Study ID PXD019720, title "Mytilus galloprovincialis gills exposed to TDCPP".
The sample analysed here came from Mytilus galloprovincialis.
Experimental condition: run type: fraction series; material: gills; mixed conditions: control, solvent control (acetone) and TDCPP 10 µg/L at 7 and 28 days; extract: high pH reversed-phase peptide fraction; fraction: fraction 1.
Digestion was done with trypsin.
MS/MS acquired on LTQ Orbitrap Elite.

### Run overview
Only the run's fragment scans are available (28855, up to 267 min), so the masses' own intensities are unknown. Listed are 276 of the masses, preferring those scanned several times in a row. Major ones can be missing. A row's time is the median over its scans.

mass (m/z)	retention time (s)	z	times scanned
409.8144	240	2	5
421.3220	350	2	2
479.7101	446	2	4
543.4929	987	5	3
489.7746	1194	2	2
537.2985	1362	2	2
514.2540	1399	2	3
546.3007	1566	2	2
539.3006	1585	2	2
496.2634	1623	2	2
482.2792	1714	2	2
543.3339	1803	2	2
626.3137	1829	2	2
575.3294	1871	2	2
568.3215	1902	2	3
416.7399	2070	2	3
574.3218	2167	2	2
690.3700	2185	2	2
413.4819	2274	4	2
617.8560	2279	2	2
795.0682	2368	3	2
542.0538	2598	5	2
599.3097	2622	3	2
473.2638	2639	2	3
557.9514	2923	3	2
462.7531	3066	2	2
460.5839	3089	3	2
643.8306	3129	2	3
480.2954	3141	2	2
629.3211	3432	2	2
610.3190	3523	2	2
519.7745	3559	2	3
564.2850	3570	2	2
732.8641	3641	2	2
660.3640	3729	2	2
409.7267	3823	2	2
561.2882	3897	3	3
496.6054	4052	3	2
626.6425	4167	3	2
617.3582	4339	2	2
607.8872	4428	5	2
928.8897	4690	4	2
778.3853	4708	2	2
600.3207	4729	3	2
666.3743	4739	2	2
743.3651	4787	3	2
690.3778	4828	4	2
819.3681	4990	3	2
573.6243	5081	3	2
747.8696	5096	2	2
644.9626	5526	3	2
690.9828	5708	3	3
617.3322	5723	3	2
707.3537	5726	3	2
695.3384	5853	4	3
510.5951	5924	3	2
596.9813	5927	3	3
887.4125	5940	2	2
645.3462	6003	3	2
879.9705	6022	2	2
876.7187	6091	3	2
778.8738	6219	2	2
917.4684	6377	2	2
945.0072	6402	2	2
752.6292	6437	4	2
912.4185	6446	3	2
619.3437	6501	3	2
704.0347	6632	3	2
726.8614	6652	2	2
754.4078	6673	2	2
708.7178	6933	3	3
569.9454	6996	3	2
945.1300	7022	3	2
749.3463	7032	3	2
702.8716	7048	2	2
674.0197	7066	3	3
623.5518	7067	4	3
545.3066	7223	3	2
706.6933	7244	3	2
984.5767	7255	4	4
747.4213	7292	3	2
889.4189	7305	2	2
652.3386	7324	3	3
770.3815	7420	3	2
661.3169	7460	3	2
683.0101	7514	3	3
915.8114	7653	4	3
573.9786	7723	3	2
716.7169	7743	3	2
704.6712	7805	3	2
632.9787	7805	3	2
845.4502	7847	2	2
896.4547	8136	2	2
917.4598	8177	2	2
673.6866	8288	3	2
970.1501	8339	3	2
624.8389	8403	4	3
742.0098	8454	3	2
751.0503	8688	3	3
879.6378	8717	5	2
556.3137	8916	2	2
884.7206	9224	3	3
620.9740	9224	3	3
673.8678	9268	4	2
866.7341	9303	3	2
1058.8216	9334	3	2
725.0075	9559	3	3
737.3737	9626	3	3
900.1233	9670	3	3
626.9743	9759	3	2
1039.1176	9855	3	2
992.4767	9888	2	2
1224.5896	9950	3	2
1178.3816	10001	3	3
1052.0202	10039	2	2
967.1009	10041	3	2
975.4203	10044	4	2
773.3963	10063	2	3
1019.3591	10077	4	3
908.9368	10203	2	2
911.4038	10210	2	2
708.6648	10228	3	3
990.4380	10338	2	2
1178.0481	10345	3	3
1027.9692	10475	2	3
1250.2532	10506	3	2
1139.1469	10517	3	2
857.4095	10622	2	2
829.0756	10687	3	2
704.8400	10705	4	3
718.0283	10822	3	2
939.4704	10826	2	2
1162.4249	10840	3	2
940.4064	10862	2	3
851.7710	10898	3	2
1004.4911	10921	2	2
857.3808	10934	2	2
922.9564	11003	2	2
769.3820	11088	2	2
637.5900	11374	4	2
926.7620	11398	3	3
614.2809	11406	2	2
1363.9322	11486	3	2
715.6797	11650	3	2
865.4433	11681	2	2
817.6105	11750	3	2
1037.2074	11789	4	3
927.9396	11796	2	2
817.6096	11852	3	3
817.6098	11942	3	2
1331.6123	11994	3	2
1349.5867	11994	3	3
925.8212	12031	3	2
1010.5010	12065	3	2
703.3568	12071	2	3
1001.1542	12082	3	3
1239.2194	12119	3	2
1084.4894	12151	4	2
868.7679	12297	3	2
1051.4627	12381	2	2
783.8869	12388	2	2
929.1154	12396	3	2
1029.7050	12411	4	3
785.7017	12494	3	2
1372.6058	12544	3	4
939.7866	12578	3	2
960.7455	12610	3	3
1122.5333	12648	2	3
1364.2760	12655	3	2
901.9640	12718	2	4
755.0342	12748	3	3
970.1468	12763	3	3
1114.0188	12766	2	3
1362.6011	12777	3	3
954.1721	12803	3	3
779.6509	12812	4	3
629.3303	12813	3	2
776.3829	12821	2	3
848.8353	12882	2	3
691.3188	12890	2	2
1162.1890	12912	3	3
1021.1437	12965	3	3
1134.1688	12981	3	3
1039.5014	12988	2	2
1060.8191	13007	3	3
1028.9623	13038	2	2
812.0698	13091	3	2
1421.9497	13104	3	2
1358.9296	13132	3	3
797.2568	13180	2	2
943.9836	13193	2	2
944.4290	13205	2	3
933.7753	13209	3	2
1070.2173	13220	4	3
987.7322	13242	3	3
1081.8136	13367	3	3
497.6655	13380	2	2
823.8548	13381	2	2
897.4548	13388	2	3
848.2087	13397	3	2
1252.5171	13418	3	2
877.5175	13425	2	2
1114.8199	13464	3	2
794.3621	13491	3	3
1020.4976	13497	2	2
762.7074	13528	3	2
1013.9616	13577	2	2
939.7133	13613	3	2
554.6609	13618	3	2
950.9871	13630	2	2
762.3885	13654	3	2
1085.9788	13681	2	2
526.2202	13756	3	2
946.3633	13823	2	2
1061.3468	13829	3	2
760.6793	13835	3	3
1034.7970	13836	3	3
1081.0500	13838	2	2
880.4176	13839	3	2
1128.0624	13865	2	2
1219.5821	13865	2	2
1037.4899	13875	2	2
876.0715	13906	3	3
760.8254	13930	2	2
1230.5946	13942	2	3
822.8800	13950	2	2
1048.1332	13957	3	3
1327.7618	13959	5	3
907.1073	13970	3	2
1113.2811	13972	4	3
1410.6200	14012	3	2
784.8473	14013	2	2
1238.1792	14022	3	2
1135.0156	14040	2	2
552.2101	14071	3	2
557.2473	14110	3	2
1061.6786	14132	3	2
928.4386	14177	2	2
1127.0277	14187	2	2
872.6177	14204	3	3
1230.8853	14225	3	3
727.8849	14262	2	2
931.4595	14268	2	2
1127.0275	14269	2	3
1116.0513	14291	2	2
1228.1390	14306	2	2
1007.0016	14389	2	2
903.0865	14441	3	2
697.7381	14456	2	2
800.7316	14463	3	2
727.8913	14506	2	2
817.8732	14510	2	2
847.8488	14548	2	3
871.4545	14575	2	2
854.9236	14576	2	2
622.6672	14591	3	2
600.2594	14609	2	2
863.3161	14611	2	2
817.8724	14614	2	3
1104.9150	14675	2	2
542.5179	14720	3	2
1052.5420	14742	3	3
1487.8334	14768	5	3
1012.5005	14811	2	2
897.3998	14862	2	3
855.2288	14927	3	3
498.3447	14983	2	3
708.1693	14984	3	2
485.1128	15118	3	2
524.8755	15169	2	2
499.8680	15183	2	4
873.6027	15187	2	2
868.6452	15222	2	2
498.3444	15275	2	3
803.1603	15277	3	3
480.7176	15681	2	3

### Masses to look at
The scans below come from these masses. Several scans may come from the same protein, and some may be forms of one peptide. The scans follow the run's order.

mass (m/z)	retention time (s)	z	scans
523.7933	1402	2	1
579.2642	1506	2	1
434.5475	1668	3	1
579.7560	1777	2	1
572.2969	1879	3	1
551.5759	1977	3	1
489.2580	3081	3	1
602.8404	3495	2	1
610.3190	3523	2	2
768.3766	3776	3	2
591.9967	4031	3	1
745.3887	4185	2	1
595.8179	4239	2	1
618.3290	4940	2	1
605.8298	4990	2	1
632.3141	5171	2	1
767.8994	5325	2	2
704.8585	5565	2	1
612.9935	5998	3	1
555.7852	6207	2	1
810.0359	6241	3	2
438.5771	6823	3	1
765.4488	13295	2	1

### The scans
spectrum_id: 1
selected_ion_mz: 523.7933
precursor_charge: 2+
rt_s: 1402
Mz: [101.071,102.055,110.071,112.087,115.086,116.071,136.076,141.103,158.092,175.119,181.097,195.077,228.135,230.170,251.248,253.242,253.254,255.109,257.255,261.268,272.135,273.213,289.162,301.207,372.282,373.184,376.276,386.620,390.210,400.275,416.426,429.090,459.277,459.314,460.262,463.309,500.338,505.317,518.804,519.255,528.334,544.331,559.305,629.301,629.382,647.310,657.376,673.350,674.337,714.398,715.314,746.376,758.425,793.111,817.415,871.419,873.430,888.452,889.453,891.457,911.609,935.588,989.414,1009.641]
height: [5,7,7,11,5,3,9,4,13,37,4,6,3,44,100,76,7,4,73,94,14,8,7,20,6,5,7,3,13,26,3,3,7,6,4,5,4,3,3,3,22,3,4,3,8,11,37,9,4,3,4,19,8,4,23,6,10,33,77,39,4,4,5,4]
Fragment assignments:
- 175.119: y_1
- 289.162: y_2
- 390.210: y_3
- 519.255: y_4
- 647.310: y_5
- 746.376: y_6
- 301.207: b_1
- 400.275: b_2
- 528.334: b_3
- 657.376: b_4
- 758.425: b_5
- 158.092: y_1-NH3
- 272.135: y_2-NH3
- 373.184: y_3-NH3
- 629.301: y_5-H2O
- 273.213: a_1
- 372.282: a_2
- 500.338: a_3
- 629.382: a_4
- 101.071: Imm-Q
- 102.055: Imm-E
- 112.087: Imm-R-NH3
- 230.170: cleaved tag
Hits:
#1 (+229.16)-AVQETNR | firm, 99%
Protein: Dynein heavy chain tail domain-containing protein (MGAL_10B090015, A0A8B6D0I8)

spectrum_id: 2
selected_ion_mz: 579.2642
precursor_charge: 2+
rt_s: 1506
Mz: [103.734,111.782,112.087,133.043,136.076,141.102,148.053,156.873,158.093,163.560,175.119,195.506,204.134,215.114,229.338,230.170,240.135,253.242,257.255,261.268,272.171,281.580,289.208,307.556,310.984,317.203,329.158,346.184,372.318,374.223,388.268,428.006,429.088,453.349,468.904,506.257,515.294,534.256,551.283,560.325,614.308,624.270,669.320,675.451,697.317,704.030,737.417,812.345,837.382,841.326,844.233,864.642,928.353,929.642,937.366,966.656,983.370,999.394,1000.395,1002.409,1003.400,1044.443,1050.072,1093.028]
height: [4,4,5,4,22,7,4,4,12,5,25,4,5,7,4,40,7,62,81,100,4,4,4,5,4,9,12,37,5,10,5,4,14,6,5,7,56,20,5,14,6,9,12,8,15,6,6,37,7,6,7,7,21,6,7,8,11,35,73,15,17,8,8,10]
Fragment assignments:
- 175.119: y_1
- 346.184: y_3
- 624.270: y_5
- 841.326: y_7
- 317.203: b_1
- 374.223: b_2
- 534.256: b_3
- 697.317: b_4
- 812.345: b_5
- 158.093: y_1-NH3
- 215.114: y_2-NH3
- 329.158: y_3-NH3
- 289.208: a_1
- 506.257: a_3
- 669.320: a_4
- 112.087: Imm-R-NH3
- 133.043: Imm-C(cam)
- 136.076: Imm-Y
- 230.170: cleaved tag
Hits:
#1 (+229.16)-SGC(+57.02)YDNGR | firm, 98%
Protein: Uncharacterized protein (MGAL_10B001637, A0A8B6CB58)

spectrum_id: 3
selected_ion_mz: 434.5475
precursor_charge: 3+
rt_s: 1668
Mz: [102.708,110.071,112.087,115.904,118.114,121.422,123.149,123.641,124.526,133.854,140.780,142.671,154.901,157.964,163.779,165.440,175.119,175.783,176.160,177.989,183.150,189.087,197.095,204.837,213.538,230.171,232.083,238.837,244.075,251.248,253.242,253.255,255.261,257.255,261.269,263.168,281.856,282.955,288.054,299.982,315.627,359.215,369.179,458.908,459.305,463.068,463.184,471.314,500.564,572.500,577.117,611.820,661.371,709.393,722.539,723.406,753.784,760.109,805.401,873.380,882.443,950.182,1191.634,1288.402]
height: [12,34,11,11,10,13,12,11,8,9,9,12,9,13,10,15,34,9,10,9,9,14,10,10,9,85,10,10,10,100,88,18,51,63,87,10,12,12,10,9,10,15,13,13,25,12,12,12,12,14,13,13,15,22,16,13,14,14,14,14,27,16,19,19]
Fragment assignments: nothing assigned
Hits: no reliable match

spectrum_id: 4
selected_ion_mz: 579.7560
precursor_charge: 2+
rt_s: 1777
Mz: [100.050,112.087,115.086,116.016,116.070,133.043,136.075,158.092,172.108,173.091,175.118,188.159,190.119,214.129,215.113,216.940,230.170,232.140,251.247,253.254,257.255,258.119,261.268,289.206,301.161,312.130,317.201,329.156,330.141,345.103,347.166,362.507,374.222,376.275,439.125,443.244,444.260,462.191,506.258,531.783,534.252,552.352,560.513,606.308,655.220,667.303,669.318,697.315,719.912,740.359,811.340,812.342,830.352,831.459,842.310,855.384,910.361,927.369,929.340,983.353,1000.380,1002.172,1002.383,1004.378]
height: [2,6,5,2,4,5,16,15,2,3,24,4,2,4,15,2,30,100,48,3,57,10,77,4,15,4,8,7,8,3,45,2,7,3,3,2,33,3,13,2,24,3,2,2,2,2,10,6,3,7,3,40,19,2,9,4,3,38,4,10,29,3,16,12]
Relative to scan 2, the neutral mass is about 0.98 Da heavier. Recurring here: that scan's b_1, b_2, b_3, b_4, b_5 and y_1. Shifted by that mass: scan 2's y_3 to 347.166, y_7 to 842.310.
Fragment assignments:
- 175.118: y_1
- 232.140: y_2
- 347.166: y_3
- 462.191: y_4
- 842.310: y_7
- 317.201: b_1
- 374.222: b_2
- 534.252: b_3
- 697.315: b_4
- 812.342: b_5
- 927.369: b_6
- 158.092: y_1-NH3
- 214.129: y_2-H2O
- 215.113: y_2-NH3
- 329.156: y_3-H2O
- 330.141: y_3-NH3
- 289.206: a_1
- 506.258: a_3
- 669.318: a_4
- 439.125: C(+57.02)YD internal
- 112.087: Imm-R-NH3
- 133.043: Imm-C(cam)
- 136.075: Imm-Y
- 230.170: cleaved tag
Hits:
#1 (+229.16)-SGC(+57.02)YDN(+0.98)GR | firm, 99%
Protein: Uncharacterized protein (MGAL_10B001637, A0A8B6CB58)

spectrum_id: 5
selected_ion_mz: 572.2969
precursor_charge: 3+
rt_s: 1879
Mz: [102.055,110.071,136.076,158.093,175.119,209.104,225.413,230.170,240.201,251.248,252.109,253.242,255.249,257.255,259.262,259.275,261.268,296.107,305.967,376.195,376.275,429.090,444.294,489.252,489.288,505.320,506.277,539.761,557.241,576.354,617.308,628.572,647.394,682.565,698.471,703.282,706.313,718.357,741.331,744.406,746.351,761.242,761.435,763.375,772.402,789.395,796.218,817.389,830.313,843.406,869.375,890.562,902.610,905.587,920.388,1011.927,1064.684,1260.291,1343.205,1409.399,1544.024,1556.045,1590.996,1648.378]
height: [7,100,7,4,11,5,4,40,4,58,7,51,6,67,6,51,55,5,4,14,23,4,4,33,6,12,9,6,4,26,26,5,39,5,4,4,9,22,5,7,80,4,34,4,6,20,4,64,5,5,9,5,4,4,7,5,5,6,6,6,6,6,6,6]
Fragment assignments:
- 376.275: y_1
- 505.320: y_2
- 576.354: y_3
- 647.394: y_4
- 761.435: y_5
- 489.252: b_3
- 617.308: b_4
- 746.351: b_5
- 817.389: b_6
- 744.406: y_5-NH3
- 718.357: a_5
- 789.395: a_6
- 209.104: AH internal
- 252.109: HN internal
- 102.055: Imm-E
- 110.071: Imm-H
- 230.170: cleaved tag
Hits:
#1 (+229.16)-SGDQEAHNAAEK(+229.16) | firm, 99%
Protein: Titin (MGAL_10B059352, A0A8B6G036)

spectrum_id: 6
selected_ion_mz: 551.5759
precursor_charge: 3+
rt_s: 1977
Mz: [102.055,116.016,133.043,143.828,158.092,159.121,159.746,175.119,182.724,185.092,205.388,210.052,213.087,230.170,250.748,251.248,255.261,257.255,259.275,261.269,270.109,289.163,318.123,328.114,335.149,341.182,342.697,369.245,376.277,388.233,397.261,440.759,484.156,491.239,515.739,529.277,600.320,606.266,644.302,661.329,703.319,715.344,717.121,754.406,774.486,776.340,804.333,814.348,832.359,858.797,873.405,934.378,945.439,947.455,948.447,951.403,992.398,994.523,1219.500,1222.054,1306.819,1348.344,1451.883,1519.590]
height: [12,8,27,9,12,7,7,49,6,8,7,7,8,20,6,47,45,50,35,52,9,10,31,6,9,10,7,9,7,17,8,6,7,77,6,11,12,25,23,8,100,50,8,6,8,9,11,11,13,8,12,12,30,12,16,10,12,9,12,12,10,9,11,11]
Fragment assignments:
- 175.119: y_1
- 335.149: y_2
- 491.239: y_4
- 606.266: y_5
- 703.319: y_6
- 832.359: y_7
- 992.398: y_8
- 661.329: b_3
- 1219.500: b_8
- 158.092: y_1-NH3
- 318.123: y_2-NH3
- 814.348: y_7-H2O
- 529.277: b_2-NH3
- 644.302: b_3-NH3
- 804.333: b_4-NH3
- 270.109: PDG internal
- 102.055: Imm-E
- 133.043: Imm-C(cam)
- 230.170: cleaved tag
Hits:
#1 (+229.16)-RC(+57.02)DC(+57.02)EPDGVC(+57.02)R | firm, 99%
Protein: Uncharacterized protein (MGAL_10B001637, A0A8B6CB58)

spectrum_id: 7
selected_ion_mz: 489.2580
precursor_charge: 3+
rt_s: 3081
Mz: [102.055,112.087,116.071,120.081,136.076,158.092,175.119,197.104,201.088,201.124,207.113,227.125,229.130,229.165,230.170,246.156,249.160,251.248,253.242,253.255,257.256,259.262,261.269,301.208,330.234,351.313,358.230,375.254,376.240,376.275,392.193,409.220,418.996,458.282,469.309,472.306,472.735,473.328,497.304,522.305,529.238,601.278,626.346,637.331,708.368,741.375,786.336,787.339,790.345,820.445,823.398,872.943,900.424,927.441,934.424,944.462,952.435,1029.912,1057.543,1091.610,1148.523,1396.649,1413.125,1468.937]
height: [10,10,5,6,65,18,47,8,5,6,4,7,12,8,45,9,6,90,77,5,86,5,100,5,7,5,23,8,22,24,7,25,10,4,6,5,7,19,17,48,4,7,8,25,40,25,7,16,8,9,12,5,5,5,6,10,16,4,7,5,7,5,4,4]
Fragment assignments:
- 175.119: y_1
- 246.156: y_2
- 409.220: y_3
- 522.305: y_4
- 637.331: y_5
- 708.368: y_6
- 823.398: y_7
- 952.435: y_8
- 301.208: b_1
- 358.230: b_2
- 944.462: b_7
- 472.735: b_7^2
- 1057.543: b_8
- 158.092: y_1-NH3
- 229.130: y_2-NH3
- 392.193: y_3-NH3
- 934.424: y_8-H2O
- 1148.523: y_10-NH3
- 497.304: b_3-NH3
- 626.346: b_4-NH3
- 741.375: b_5-NH3
- 927.441: b_7-NH3
- 330.234: a_2
- 102.055: Imm-E
- 112.087: Imm-R-NH3
- 136.076: Imm-Y
- 230.170: cleaved tag
Hits:
#1 (+229.16)-AGREDADLYAR | firm, 99%
Protein: Putative 2'-deoxynucleoside 5'-phosphate N-hydrolase 1 (MGAL_10B089479, A0A8B6DCS2)

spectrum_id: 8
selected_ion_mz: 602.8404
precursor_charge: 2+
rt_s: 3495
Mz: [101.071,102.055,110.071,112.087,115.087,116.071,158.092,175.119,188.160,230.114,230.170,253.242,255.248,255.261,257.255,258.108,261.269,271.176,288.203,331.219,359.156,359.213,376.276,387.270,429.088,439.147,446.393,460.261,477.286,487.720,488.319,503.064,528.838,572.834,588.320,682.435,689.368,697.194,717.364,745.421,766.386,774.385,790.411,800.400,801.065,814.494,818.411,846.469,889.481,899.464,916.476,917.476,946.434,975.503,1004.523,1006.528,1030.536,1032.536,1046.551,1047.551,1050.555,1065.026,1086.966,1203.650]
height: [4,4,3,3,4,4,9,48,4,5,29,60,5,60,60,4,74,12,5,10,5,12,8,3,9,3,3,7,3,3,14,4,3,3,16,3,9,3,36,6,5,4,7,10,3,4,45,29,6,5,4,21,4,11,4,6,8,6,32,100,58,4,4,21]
Fragment assignments:
- 175.119: y_1
- 288.203: y_2
- 387.270: y_3
- 488.319: y_4
- 745.421: y_6
- 846.469: y_7
- 359.213: b_1
- 460.261: b_2
- 588.320: b_3
- 717.364: b_4
- 818.411: b_5
- 917.476: b_6
- 158.092: y_1-NH3
- 271.176: y_2-NH3
- 800.400: b_5-H2O
- 899.464: b_6-H2O
- 331.219: a_1
- 689.368: a_4
- 790.411: a_5
- 889.481: a_6
- 359.156: TQE internal
- 101.071: Imm-Q
- 102.055: Imm-E
- 112.087: Imm-R-NH3
- 230.170: cleaved tag
Hits:
#1 (+229.16)-ETQETVLR | firm, 99%
Protein: Titin (MGAL_10B059352, A0A8B6G036)

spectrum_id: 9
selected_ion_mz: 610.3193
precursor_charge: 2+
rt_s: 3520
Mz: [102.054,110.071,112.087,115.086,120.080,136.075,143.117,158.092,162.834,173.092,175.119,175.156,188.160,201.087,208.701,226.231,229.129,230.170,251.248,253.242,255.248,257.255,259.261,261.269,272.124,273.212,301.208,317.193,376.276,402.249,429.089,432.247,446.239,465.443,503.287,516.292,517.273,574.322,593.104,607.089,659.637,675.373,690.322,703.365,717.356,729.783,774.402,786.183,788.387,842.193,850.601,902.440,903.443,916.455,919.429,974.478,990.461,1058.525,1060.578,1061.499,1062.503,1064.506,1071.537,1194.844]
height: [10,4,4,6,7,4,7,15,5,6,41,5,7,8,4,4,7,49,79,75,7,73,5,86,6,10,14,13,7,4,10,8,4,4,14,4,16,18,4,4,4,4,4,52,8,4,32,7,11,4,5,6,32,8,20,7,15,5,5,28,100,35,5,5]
Fragment assignments:
- 175.119: y_1
- 317.193: y_3
- 446.239: y_4
- 517.273: y_5
- 717.356: y_7
- 788.387: y_8
- 919.429: y_9
- 301.208: b_1
- 432.247: b_2
- 503.287: b_3
- 574.322: b_4
- 703.365: b_5
- 774.402: b_6
- 903.443: b_7
- 974.478: b_8
- 158.092: y_1-NH3
- 229.129: y_2-NH3
- 273.212: a_1
- 675.373: a_5
- 272.124: AAE internal
- 102.054: Imm-E
- 112.087: Imm-R-NH3
- 230.170: cleaved tag
Hits:
#1 (+229.16)-AMAAEAEAAR | firm, 99%
Protein: Band 7 domain-containing protein (MGAL_10B051618, A0A8B6BQ75)

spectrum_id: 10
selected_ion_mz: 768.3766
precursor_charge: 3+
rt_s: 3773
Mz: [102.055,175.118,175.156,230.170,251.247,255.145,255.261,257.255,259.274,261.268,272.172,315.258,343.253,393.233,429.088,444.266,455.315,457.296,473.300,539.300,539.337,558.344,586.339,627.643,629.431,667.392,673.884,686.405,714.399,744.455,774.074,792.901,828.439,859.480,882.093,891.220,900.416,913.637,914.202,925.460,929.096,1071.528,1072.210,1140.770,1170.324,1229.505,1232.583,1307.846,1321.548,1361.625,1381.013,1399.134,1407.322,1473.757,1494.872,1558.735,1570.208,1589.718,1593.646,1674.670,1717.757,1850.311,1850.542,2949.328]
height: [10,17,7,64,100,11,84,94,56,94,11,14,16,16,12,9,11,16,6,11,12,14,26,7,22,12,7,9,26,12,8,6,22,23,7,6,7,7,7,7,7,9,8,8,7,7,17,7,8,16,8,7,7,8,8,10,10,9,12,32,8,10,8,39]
Fragment assignments:
- 175.118: y_1
- 272.172: y_2
- 629.431: y_3
- 744.455: y_4
- 859.480: y_5
- 1232.583: y_8
- 1361.625: y_9
- 1589.718: y_11
- 1717.757: y_12
- 343.253: b_1
- 457.296: b_2
- 586.339: b_3
- 714.399: b_4
- 828.439: b_5
- 1071.528: b_7
- 1674.670: b_12
- 255.145: y_2-NH3
- 925.460: b_6-NH3
- 315.258: a_1
- 558.344: a_3
- 686.405: a_4
- 102.055: Imm-E
- 230.170: cleaved tag
Hits:
#1 (+229.16)-LNEQNNEEEDDDK(+229.16)PR | firm, 99%
Protein: cAMP-dependent protein kinase type II regulatory subunit (MGAL_10B090959, A0A8B6DC74)

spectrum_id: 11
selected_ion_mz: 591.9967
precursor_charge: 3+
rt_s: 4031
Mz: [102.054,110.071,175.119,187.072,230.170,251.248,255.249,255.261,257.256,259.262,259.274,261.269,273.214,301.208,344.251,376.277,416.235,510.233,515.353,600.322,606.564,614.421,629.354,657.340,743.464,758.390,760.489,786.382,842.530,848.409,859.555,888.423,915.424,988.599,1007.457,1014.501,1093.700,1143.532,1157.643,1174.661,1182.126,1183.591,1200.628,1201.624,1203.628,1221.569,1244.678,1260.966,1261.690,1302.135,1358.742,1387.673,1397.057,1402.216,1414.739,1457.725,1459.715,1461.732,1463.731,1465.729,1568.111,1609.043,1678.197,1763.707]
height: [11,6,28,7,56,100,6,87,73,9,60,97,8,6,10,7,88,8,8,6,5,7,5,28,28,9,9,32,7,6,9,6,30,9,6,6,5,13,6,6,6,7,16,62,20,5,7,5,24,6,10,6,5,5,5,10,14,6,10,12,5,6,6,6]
Fragment assignments:
- 175.119: y_1
- 760.489: y_4
- 859.555: y_5
- 988.599: y_6
- 1174.661: y_8
- 1261.690: y_9
- 1358.742: y_10
- 301.208: b_1
- 416.235: b_2
- 600.322: b_4
- 657.340: b_5
- 786.382: b_6
- 915.424: b_7
- 1014.501: b_8
- 1143.532: b_9
- 515.353: y_2-NH3
- 614.421: y_3-NH3
- 743.464: y_4-NH3
- 842.530: y_5-NH3
- 1157.643: y_8-NH3
- 1244.678: y_9-NH3
- 273.214: a_1
- 758.390: a_6
- 102.054: Imm-E
- 230.170: cleaved tag
Hits:
#1 (+229.16)-ADPSGEEVEVK(+229.16)R | firm, 99%
Protein: cAMP-dependent protein kinase type II regulatory subunit (MGAL_10B090959, A0A8B6DC74)

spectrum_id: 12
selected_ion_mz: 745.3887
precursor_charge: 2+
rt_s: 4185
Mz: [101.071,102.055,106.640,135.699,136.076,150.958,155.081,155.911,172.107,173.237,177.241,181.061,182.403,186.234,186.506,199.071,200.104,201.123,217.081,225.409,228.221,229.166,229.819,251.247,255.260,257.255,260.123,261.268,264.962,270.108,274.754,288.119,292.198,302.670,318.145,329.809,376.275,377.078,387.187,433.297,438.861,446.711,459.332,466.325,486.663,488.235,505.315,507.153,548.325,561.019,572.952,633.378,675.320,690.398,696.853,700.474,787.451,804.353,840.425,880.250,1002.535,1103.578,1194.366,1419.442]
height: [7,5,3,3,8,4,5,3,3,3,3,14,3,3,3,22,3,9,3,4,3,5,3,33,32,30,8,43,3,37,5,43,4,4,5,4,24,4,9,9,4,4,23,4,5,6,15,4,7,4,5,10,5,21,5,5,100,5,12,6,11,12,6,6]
Fragment assignments:
- 376.275: y_1
- 505.315: y_2
- 633.378: y_3
- 690.398: y_4
- 787.451: y_5
- 1002.535: y_7
- 1103.578: y_8
- 217.081: b_2
- 288.119: b_3
- 387.187: b_4
- 488.235: b_5
- 199.071: b_2-H2O
- 270.108: b_3-H2O
- 102.055: a_1
- 260.123: a_3
- 155.081: PG internal
- 201.123: VT internal
- 101.071: Imm-Q
Hits:
#1 (+42.01)-SSAVTSQPGQEK(+229.16) | firm, 99%
Protein: Phospholipid scramblase (MGAL_10B064852, A0A8B6BXC5)

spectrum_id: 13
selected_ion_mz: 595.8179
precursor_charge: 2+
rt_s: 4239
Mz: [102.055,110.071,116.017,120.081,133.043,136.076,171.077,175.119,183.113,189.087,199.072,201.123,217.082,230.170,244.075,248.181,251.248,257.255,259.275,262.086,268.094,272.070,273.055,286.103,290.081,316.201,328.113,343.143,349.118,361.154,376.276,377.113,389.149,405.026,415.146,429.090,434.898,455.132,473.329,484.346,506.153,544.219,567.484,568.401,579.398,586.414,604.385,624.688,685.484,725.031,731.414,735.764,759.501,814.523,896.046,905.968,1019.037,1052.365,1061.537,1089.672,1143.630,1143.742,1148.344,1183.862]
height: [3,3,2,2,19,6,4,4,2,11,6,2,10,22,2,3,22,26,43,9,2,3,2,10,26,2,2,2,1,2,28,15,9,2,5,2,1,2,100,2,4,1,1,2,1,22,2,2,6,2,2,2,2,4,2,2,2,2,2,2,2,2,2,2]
Fragment assignments:
- 376.276: y_1
- 473.329: y_2
- 586.414: y_3
- 685.484: y_4
- 814.523: y_5
- 217.082: b_2
- 377.113: b_3
- 506.153: b_4
- 568.401: y_3-H2O
- 199.072: b_2-H2O
- 189.087: a_2
- 349.118: a_3
- 262.086: EC(+57.02)-CO internal
- 272.070: EC(+57.02)-H2O internal
- 290.081: EC(+57.02) internal
- 389.149: C(+57.02)EV internal
- 102.055: Imm-E
- 133.043: Imm-C(cam)
- 230.170: cleaved tag
Hits:
#1 SEC(+57.02)EVLPK(+229.16) | firm, 99%
Protein: P-type domain-containing protein (MGAL_10B015220, A0A8B6D9K2)

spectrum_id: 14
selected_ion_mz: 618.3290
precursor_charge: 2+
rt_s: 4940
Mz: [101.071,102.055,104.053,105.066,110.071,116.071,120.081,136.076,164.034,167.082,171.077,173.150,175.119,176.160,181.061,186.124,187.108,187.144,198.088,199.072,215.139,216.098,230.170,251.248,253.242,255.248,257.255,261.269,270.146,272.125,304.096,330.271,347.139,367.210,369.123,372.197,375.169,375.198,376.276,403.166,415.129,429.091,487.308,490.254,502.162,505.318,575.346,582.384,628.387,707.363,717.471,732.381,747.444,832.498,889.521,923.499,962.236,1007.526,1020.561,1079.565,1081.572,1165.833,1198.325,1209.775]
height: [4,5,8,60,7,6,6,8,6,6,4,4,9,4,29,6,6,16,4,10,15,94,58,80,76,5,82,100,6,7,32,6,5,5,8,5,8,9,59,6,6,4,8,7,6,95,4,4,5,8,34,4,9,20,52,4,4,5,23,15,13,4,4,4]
Fragment assignments:
- 376.276: y_1
- 505.318: y_2
- 717.471: y_4
- 832.498: y_5
- 889.521: y_6
- 1020.561: y_7
- 216.098: b_2
- 347.139: b_3
- 487.308: y_2-H2O
- 198.088: b_2-H2O
- 199.072: b_2-NH3
- 502.162: b_5-NH3
- 272.125: GDV internal
- 304.096: MGD internal
- 403.166: MGDV internal
- 101.071: Imm-Q
- 102.055: Imm-E
- 104.053: Imm-M
- 230.170: cleaved tag
Hits:
#1 SQMGDVIEK(+229.16) | firm, 99%
Protein: Uncharacterized protein (MGAL_10B003980, A0A8B6EQN5)

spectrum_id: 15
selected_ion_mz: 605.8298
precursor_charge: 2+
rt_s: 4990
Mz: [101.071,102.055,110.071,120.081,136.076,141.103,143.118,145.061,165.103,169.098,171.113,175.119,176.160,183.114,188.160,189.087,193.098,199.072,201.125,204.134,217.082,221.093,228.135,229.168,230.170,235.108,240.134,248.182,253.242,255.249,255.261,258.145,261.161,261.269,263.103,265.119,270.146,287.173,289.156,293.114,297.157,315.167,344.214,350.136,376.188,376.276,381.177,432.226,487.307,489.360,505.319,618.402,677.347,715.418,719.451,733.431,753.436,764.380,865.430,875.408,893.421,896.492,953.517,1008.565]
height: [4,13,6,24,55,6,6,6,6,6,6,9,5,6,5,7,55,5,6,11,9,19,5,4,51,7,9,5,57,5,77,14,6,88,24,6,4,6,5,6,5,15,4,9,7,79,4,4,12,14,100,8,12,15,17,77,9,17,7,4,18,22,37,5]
Fragment assignments:
- 376.276: y_1
- 505.319: y_2
- 733.431: y_4
- 896.492: y_5
- 953.517: y_6
- 145.061: b_2
- 258.145: b_3
- 315.167: b_4
- 487.307: y_2-H2O
- 715.418: y_4-H2O
- 240.134: b_3-H2O
- 297.157: b_4-H2O
- 287.173: a_4
- 228.135: GLG internal
- 350.136: GYE internal
- 102.055: Imm-E
- 136.076: Imm-Y
- 230.170: cleaved tag
Hits:
#1 SGLGYEVEK(+229.16) | firm, 99%
Protein: Transgelin-like protein-6 (A0A0K0YB42)

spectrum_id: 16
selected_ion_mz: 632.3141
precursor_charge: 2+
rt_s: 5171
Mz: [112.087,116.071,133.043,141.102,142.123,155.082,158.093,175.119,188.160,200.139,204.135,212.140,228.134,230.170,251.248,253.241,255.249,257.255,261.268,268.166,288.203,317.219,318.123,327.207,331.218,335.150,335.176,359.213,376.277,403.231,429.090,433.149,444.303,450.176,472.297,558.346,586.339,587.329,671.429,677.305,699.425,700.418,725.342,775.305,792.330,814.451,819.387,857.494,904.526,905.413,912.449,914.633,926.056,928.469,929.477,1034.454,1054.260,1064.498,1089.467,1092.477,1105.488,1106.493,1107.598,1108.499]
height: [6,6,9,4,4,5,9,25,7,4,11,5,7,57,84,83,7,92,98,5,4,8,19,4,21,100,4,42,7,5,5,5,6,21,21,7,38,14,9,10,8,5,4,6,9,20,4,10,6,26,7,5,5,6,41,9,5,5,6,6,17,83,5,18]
Fragment assignments:
- 175.119: y_1
- 335.150: y_2
- 450.176: y_3
- 792.330: y_6
- 905.413: y_7
- 359.213: b_1
- 472.297: b_2
- 586.339: b_3
- 814.451: b_5
- 929.477: b_6
- 158.093: y_1-NH3
- 318.123: y_2-NH3
- 433.149: y_3-NH3
- 775.305: y_6-NH3
- 912.449: b_6-NH3
- 331.218: a_1
- 444.303: a_2
- 558.346: a_3
- 112.087: Imm-R-NH3
- 133.043: Imm-C(cam)
- 230.170: cleaved tag
Hits:
#1 (+229.16)-EINDLDC(+57.02)R | tentative, 60%
#2 (+229.16)-EINLDDC(+57.02)R | speculative, 20%
#3 something else | speculative, 20%
The peaks leave doubt about the order of one residue pair.
Protein: B box-type domain-containing protein (MGAL_10B089643, A0A8B6CB60), if the peptide is right

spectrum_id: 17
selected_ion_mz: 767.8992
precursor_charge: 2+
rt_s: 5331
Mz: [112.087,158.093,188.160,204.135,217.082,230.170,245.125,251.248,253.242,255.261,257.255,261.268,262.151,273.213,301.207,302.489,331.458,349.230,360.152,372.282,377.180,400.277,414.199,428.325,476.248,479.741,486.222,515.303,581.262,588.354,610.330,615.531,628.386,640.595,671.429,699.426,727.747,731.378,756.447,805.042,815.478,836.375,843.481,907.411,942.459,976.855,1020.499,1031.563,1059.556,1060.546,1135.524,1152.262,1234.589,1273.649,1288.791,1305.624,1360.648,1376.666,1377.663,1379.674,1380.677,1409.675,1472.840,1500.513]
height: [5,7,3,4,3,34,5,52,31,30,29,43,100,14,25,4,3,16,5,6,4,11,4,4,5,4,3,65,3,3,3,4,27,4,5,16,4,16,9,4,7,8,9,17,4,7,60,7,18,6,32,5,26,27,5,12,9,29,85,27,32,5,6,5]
Fragment assignments:
- 262.151: y_2
- 377.180: y_3
- 476.248: y_4
- 836.375: y_8
- 907.411: y_9
- 1020.499: y_10
- 1135.524: y_11
- 1234.589: y_12
- 301.207: b_1
- 400.277: b_2
- 515.303: b_3
- 628.386: b_4
- 699.426: b_5
- 756.447: b_6
- 843.481: b_7
- 1059.556: b_9
- 1273.649: b_11
- 158.093: y_1-NH3
- 245.125: y_2-NH3
- 360.152: y_3-NH3
- 273.213: a_1
- 372.282: a_2
- 671.429: a_5
- 815.478: a_7
- 1031.563: a_9
- 217.082: SE internal
- 112.087: Imm-R-NH3
- 230.170: cleaved tag
Hits:
#1 (+229.16)-AVDLAGSSEVDSR | firm, 99%
Protein: Doublecortin domain-containing protein (MGAL_10B029054, A0A8B6DSZ8)

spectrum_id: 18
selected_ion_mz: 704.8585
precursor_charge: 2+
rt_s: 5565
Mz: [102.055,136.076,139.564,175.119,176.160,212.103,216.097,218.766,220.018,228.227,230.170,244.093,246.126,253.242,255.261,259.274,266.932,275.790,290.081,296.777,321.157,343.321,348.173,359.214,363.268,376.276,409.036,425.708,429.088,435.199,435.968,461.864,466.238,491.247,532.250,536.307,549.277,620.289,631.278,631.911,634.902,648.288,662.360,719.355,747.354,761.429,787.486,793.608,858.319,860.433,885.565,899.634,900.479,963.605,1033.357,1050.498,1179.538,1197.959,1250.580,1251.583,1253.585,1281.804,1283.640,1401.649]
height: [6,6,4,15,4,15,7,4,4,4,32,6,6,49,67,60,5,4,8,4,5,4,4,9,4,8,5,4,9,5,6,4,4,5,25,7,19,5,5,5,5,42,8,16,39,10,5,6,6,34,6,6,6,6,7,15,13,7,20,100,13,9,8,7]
Fragment assignments:
- 175.119: y_1
- 549.277: y_4
- 662.360: y_5
- 761.429: y_6
- 1050.498: y_8
- 359.214: b_1
- 648.288: b_3
- 747.354: b_4
- 860.433: b_5
- 321.157: y_2-NH3
- 435.199: y_3-NH3
- 532.250: y_4-NH3
- 491.247: a_2
- 620.289: a_3
- 719.355: a_4
- 102.055: Imm-E
- 136.076: Imm-Y
- 230.170: cleaved tag
Hits:
#1 (+229.16)-EC(+57.02)EVLPNYR | firm, 99%
Protein: P-type domain-containing protein (MGAL_10B015220, A0A8B6D9K2)

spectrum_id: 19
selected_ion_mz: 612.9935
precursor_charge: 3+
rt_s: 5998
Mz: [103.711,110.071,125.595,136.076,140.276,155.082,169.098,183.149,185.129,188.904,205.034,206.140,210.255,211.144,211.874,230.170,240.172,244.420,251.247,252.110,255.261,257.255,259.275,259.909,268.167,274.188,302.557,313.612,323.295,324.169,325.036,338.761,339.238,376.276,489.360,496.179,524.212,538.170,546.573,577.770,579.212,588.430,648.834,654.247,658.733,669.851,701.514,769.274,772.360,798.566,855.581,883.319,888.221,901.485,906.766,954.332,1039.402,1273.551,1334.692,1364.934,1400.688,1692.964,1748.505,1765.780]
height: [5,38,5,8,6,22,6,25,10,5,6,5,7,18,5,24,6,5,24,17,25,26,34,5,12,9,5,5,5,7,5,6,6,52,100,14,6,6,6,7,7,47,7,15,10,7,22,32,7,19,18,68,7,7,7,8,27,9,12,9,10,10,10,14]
Fragment assignments:
- 376.276: y_1
- 489.360: y_2
- 588.430: y_3
- 701.514: y_4
- 798.566: y_5
- 855.581: y_6
- 252.110: b_2
- 496.179: b_4
- 654.247: b_6
- 769.274: b_7
- 883.319: b_8
- 1039.402: b_10
- 579.212: b_5-H2O
- 155.082: GP internal
- 183.149: PL-CO internal
- 211.144: PL internal
- 268.167: GPL internal
- 110.071: Imm-H
- 230.170: cleaved tag
Hits:
#1 HNEDTGDNVGPLVLK(+229.16) | firm, 99%
Protein: Iron-binding zinc finger CDGSH type domain-containing protein (MGAL_10B014456, A0A8B6HPM6)

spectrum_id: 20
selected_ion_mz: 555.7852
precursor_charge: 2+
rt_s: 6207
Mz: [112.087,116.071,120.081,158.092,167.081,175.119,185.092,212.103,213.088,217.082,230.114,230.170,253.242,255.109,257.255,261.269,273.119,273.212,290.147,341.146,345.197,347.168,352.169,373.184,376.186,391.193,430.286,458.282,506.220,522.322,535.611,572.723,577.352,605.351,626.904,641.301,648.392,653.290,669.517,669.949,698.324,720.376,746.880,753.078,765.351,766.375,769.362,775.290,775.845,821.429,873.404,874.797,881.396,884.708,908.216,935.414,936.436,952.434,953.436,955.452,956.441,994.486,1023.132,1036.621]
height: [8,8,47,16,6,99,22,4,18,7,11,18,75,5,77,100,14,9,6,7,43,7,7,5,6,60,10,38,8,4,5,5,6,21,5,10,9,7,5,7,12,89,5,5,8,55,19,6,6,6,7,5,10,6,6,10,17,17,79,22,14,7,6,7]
Fragment assignments:
- 175.119: y_1
- 290.147: y_2
- 391.193: y_3
- 506.220: y_4
- 653.290: y_5
- 766.375: y_6
- 345.197: b_1
- 458.282: b_2
- 605.351: b_3
- 720.376: b_4
- 821.429: b_5
- 158.092: y_1-NH3
- 273.119: y_2-NH3
- 373.184: y_3-H2O
- 430.286: a_2
- 577.352: a_3
- 217.082: DT internal
- 376.186: LFD internal
- 112.087: Imm-R-NH3
- 120.081: Imm-F
- 230.170: cleaved tag
Hits:
#1 (+229.16)-DLFDTDR | firm, 99%
Protein: GPR158/179 extracellular domain-containing protein (MGAL_10B008143, A0A8B6F1F9)

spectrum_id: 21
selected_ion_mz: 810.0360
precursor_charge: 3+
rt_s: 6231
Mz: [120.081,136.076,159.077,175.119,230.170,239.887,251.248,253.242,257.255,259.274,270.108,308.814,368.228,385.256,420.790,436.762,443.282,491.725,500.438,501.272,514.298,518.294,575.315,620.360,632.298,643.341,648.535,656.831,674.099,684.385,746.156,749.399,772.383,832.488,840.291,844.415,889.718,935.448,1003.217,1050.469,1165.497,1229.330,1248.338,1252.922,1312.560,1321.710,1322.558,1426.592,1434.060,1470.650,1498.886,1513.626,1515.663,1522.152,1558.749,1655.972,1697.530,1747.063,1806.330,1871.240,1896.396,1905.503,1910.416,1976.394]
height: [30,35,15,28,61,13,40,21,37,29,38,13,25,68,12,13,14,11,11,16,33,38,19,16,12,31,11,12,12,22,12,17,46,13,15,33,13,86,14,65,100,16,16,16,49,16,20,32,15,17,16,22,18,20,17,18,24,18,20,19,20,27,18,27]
Fragment assignments:
- 175.119: y_1
- 385.256: y_3
- 514.298: y_4
- 643.341: y_5
- 772.383: y_6
- 935.448: y_7
- 1050.469: y_8
- 1165.497: y_9
- 1312.560: y_10
- 1426.592: y_11
- 1513.626: y_12
- 518.294: b_2
- 575.315: b_3
- 844.415: b_6
- 632.298: b_10^2
- 368.228: y_3-NH3
- 501.272: b_2-NH3
- 159.077: AS internal
- 270.108: PGD internal
- 120.081: Imm-F
- 136.076: Imm-Y
- 230.170: cleaved tag
Hits:
#1 C(+57.02)K(+229.16)GPGDASNFDDYEEEPLR | firm, 99%
Protein: cAMP-dependent protein kinase (MGAL_10B009927, A0A8B6GIT1)

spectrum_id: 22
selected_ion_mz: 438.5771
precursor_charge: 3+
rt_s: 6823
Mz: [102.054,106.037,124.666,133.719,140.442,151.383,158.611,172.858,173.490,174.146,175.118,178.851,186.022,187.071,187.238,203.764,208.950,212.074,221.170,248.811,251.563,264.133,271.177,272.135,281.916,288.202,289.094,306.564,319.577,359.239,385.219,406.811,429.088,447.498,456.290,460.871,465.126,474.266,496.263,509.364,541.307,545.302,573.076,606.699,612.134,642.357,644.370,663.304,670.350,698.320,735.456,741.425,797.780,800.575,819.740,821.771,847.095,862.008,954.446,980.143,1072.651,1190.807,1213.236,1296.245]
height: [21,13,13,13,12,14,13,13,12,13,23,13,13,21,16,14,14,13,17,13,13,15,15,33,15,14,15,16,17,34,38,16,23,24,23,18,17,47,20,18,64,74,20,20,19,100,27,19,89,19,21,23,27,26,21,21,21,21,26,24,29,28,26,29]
Fragment assignments:
- 175.118: y_1
- 288.202: y_2
- 359.239: y_3
- 474.266: y_4
- 545.302: y_5
- 644.370: y_6
- 272.135: b_2
- 385.219: b_3
- 541.307: b_5
- 670.350: b_6
- 271.177: y_2-NH3
- 642.357: a_6
- 102.054: Imm-E
Hits:
#1 RDIVGEVADAIR | firm, 99%
Protein: alpha-L-fucosidase (MGAL_10B060485, A0A8B6HR56)

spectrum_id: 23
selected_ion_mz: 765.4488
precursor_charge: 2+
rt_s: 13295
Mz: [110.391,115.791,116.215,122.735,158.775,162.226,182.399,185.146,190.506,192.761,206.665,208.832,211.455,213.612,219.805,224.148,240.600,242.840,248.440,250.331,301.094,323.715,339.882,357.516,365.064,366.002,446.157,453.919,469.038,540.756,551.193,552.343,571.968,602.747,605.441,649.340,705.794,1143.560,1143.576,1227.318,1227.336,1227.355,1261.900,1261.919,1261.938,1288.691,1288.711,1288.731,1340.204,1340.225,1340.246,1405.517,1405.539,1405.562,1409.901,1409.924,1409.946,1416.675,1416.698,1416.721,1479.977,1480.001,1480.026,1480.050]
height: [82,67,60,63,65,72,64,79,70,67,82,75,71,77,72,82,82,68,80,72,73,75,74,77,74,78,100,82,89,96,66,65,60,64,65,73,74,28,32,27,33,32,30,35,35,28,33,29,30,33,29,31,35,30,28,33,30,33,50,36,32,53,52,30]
Fragment assignments: nothing assigned
Hits: no peptide assigned

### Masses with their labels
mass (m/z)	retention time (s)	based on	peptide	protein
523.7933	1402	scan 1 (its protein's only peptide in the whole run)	(+229.16)-AVQETNR	Dynein heavy chain tail domain-containing protein (A0A8B6D0I8) (rests on one peptide)
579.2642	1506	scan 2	(+229.16)-SGC(+57.02)YDNGR	Uncharacterized protein (A0A8B6CB58)
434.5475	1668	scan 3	no label	-
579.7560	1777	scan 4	(+229.16)-SGC(+57.02)YDN(+0.98)GR	Uncharacterized protein (A0A8B6CB58)
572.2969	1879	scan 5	(+229.16)-SGDQEAHNAAEK(+229.16)	Titin (A0A8B6G036)
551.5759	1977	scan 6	(+229.16)-RC(+57.02)DC(+57.02)EPDGVC(+57.02)R	Uncharacterized protein (A0A8B6CB58)
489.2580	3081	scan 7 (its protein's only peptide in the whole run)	(+229.16)-AGREDADLYAR	Putative 2'-deoxynucleoside 5'-phosphate N-hydrolase 1 (A0A8B6DCS2) (rests on one peptide)
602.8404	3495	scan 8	(+229.16)-ETQETVLR	Titin (A0A8B6G036)
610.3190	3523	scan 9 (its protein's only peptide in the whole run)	(+229.16)-AMAAEAEAAR	Band 7 domain-containing protein (A0A8B6BQ75) (rests on one peptide)
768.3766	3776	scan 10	(+229.16)-LNEQNNEEEDDDK(+229.16)PR	cAMP-dependent protein kinase type II regulatory subunit (A0A8B6DC74)
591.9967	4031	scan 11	(+229.16)-ADPSGEEVEVK(+229.16)R	cAMP-dependent protein kinase type II regulatory subunit (A0A8B6DC74)
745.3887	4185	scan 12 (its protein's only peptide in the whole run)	(+42.01)-SSAVTSQPGQEK(+229.16)	Phospholipid scramblase (A0A8B6BXC5) (rests on one peptide)
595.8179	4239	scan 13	SEC(+57.02)EVLPK(+229.16)	P-type domain-containing protein (A0A8B6D9K2)
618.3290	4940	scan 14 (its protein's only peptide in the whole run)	SQMGDVIEK(+229.16)	Uncharacterized protein (A0A8B6EQN5) (rests on one peptide)
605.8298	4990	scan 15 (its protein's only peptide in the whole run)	SGLGYEVEK(+229.16)	Transgelin-like protein-6 (A0A0K0YB42) (rests on one peptide)
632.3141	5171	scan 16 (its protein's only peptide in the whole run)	(+229.16)-EINDLDC(+57.02)R (uncertain)	B box-type domain-containing protein (A0A8B6CB60), if the peptide is right (rests on one peptide)
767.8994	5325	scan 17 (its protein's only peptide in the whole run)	(+229.16)-AVDLAGSSEVDSR	Doublecortin domain-containing protein (A0A8B6DSZ8) (rests on one peptide)
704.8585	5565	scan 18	(+229.16)-EC(+57.02)EVLPNYR	P-type domain-containing protein (A0A8B6D9K2)
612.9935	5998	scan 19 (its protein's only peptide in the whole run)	HNEDTGDNVGPLVLK(+229.16)	Iron-binding zinc finger CDGSH type domain-containing protein (A0A8B6HPM6) (rests on one peptide)
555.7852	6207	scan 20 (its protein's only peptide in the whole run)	(+229.16)-DLFDTDR	GPR158/179 extracellular domain-containing protein (A0A8B6F1F9) (rests on one peptide)
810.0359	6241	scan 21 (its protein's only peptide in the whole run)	C(+57.02)K(+229.16)GPGDASNFDDYEEEPLR	cAMP-dependent protein kinase (A0A8B6GIT1) (rests on one peptide)
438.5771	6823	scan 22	RDIVGEVADAIR	alpha-L-fucosidase (A0A8B6HR56)
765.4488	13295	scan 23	no label	-

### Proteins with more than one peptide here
- Scans 2, 4 and 6: 2 peptides of Uncharacterized protein (MGAL_10B001637, A0A8B6CB58). These scans cover residues 32-39 and 119-129 of its 299 residues.
- Scans 5 and 8: 2 peptides of Titin (MGAL_10B059352, A0A8B6G036). These scans cover residues 303-310 and 530-541 of its 3567 residues.
- Scans 10 and 11: 2 peptides of cAMP-dependent protein kinase type II regulatory subunit (MGAL_10B090959, A0A8B6DC74). These scans cover residues 39-53 and 300-311 of its 382 residues.
- Scans 13 and 18: 2 peptides of P-type domain-containing protein (MGAL_10B015220, A0A8B6D9K2). These scans cover residues 66-73 and 164-172 of its 209 residues.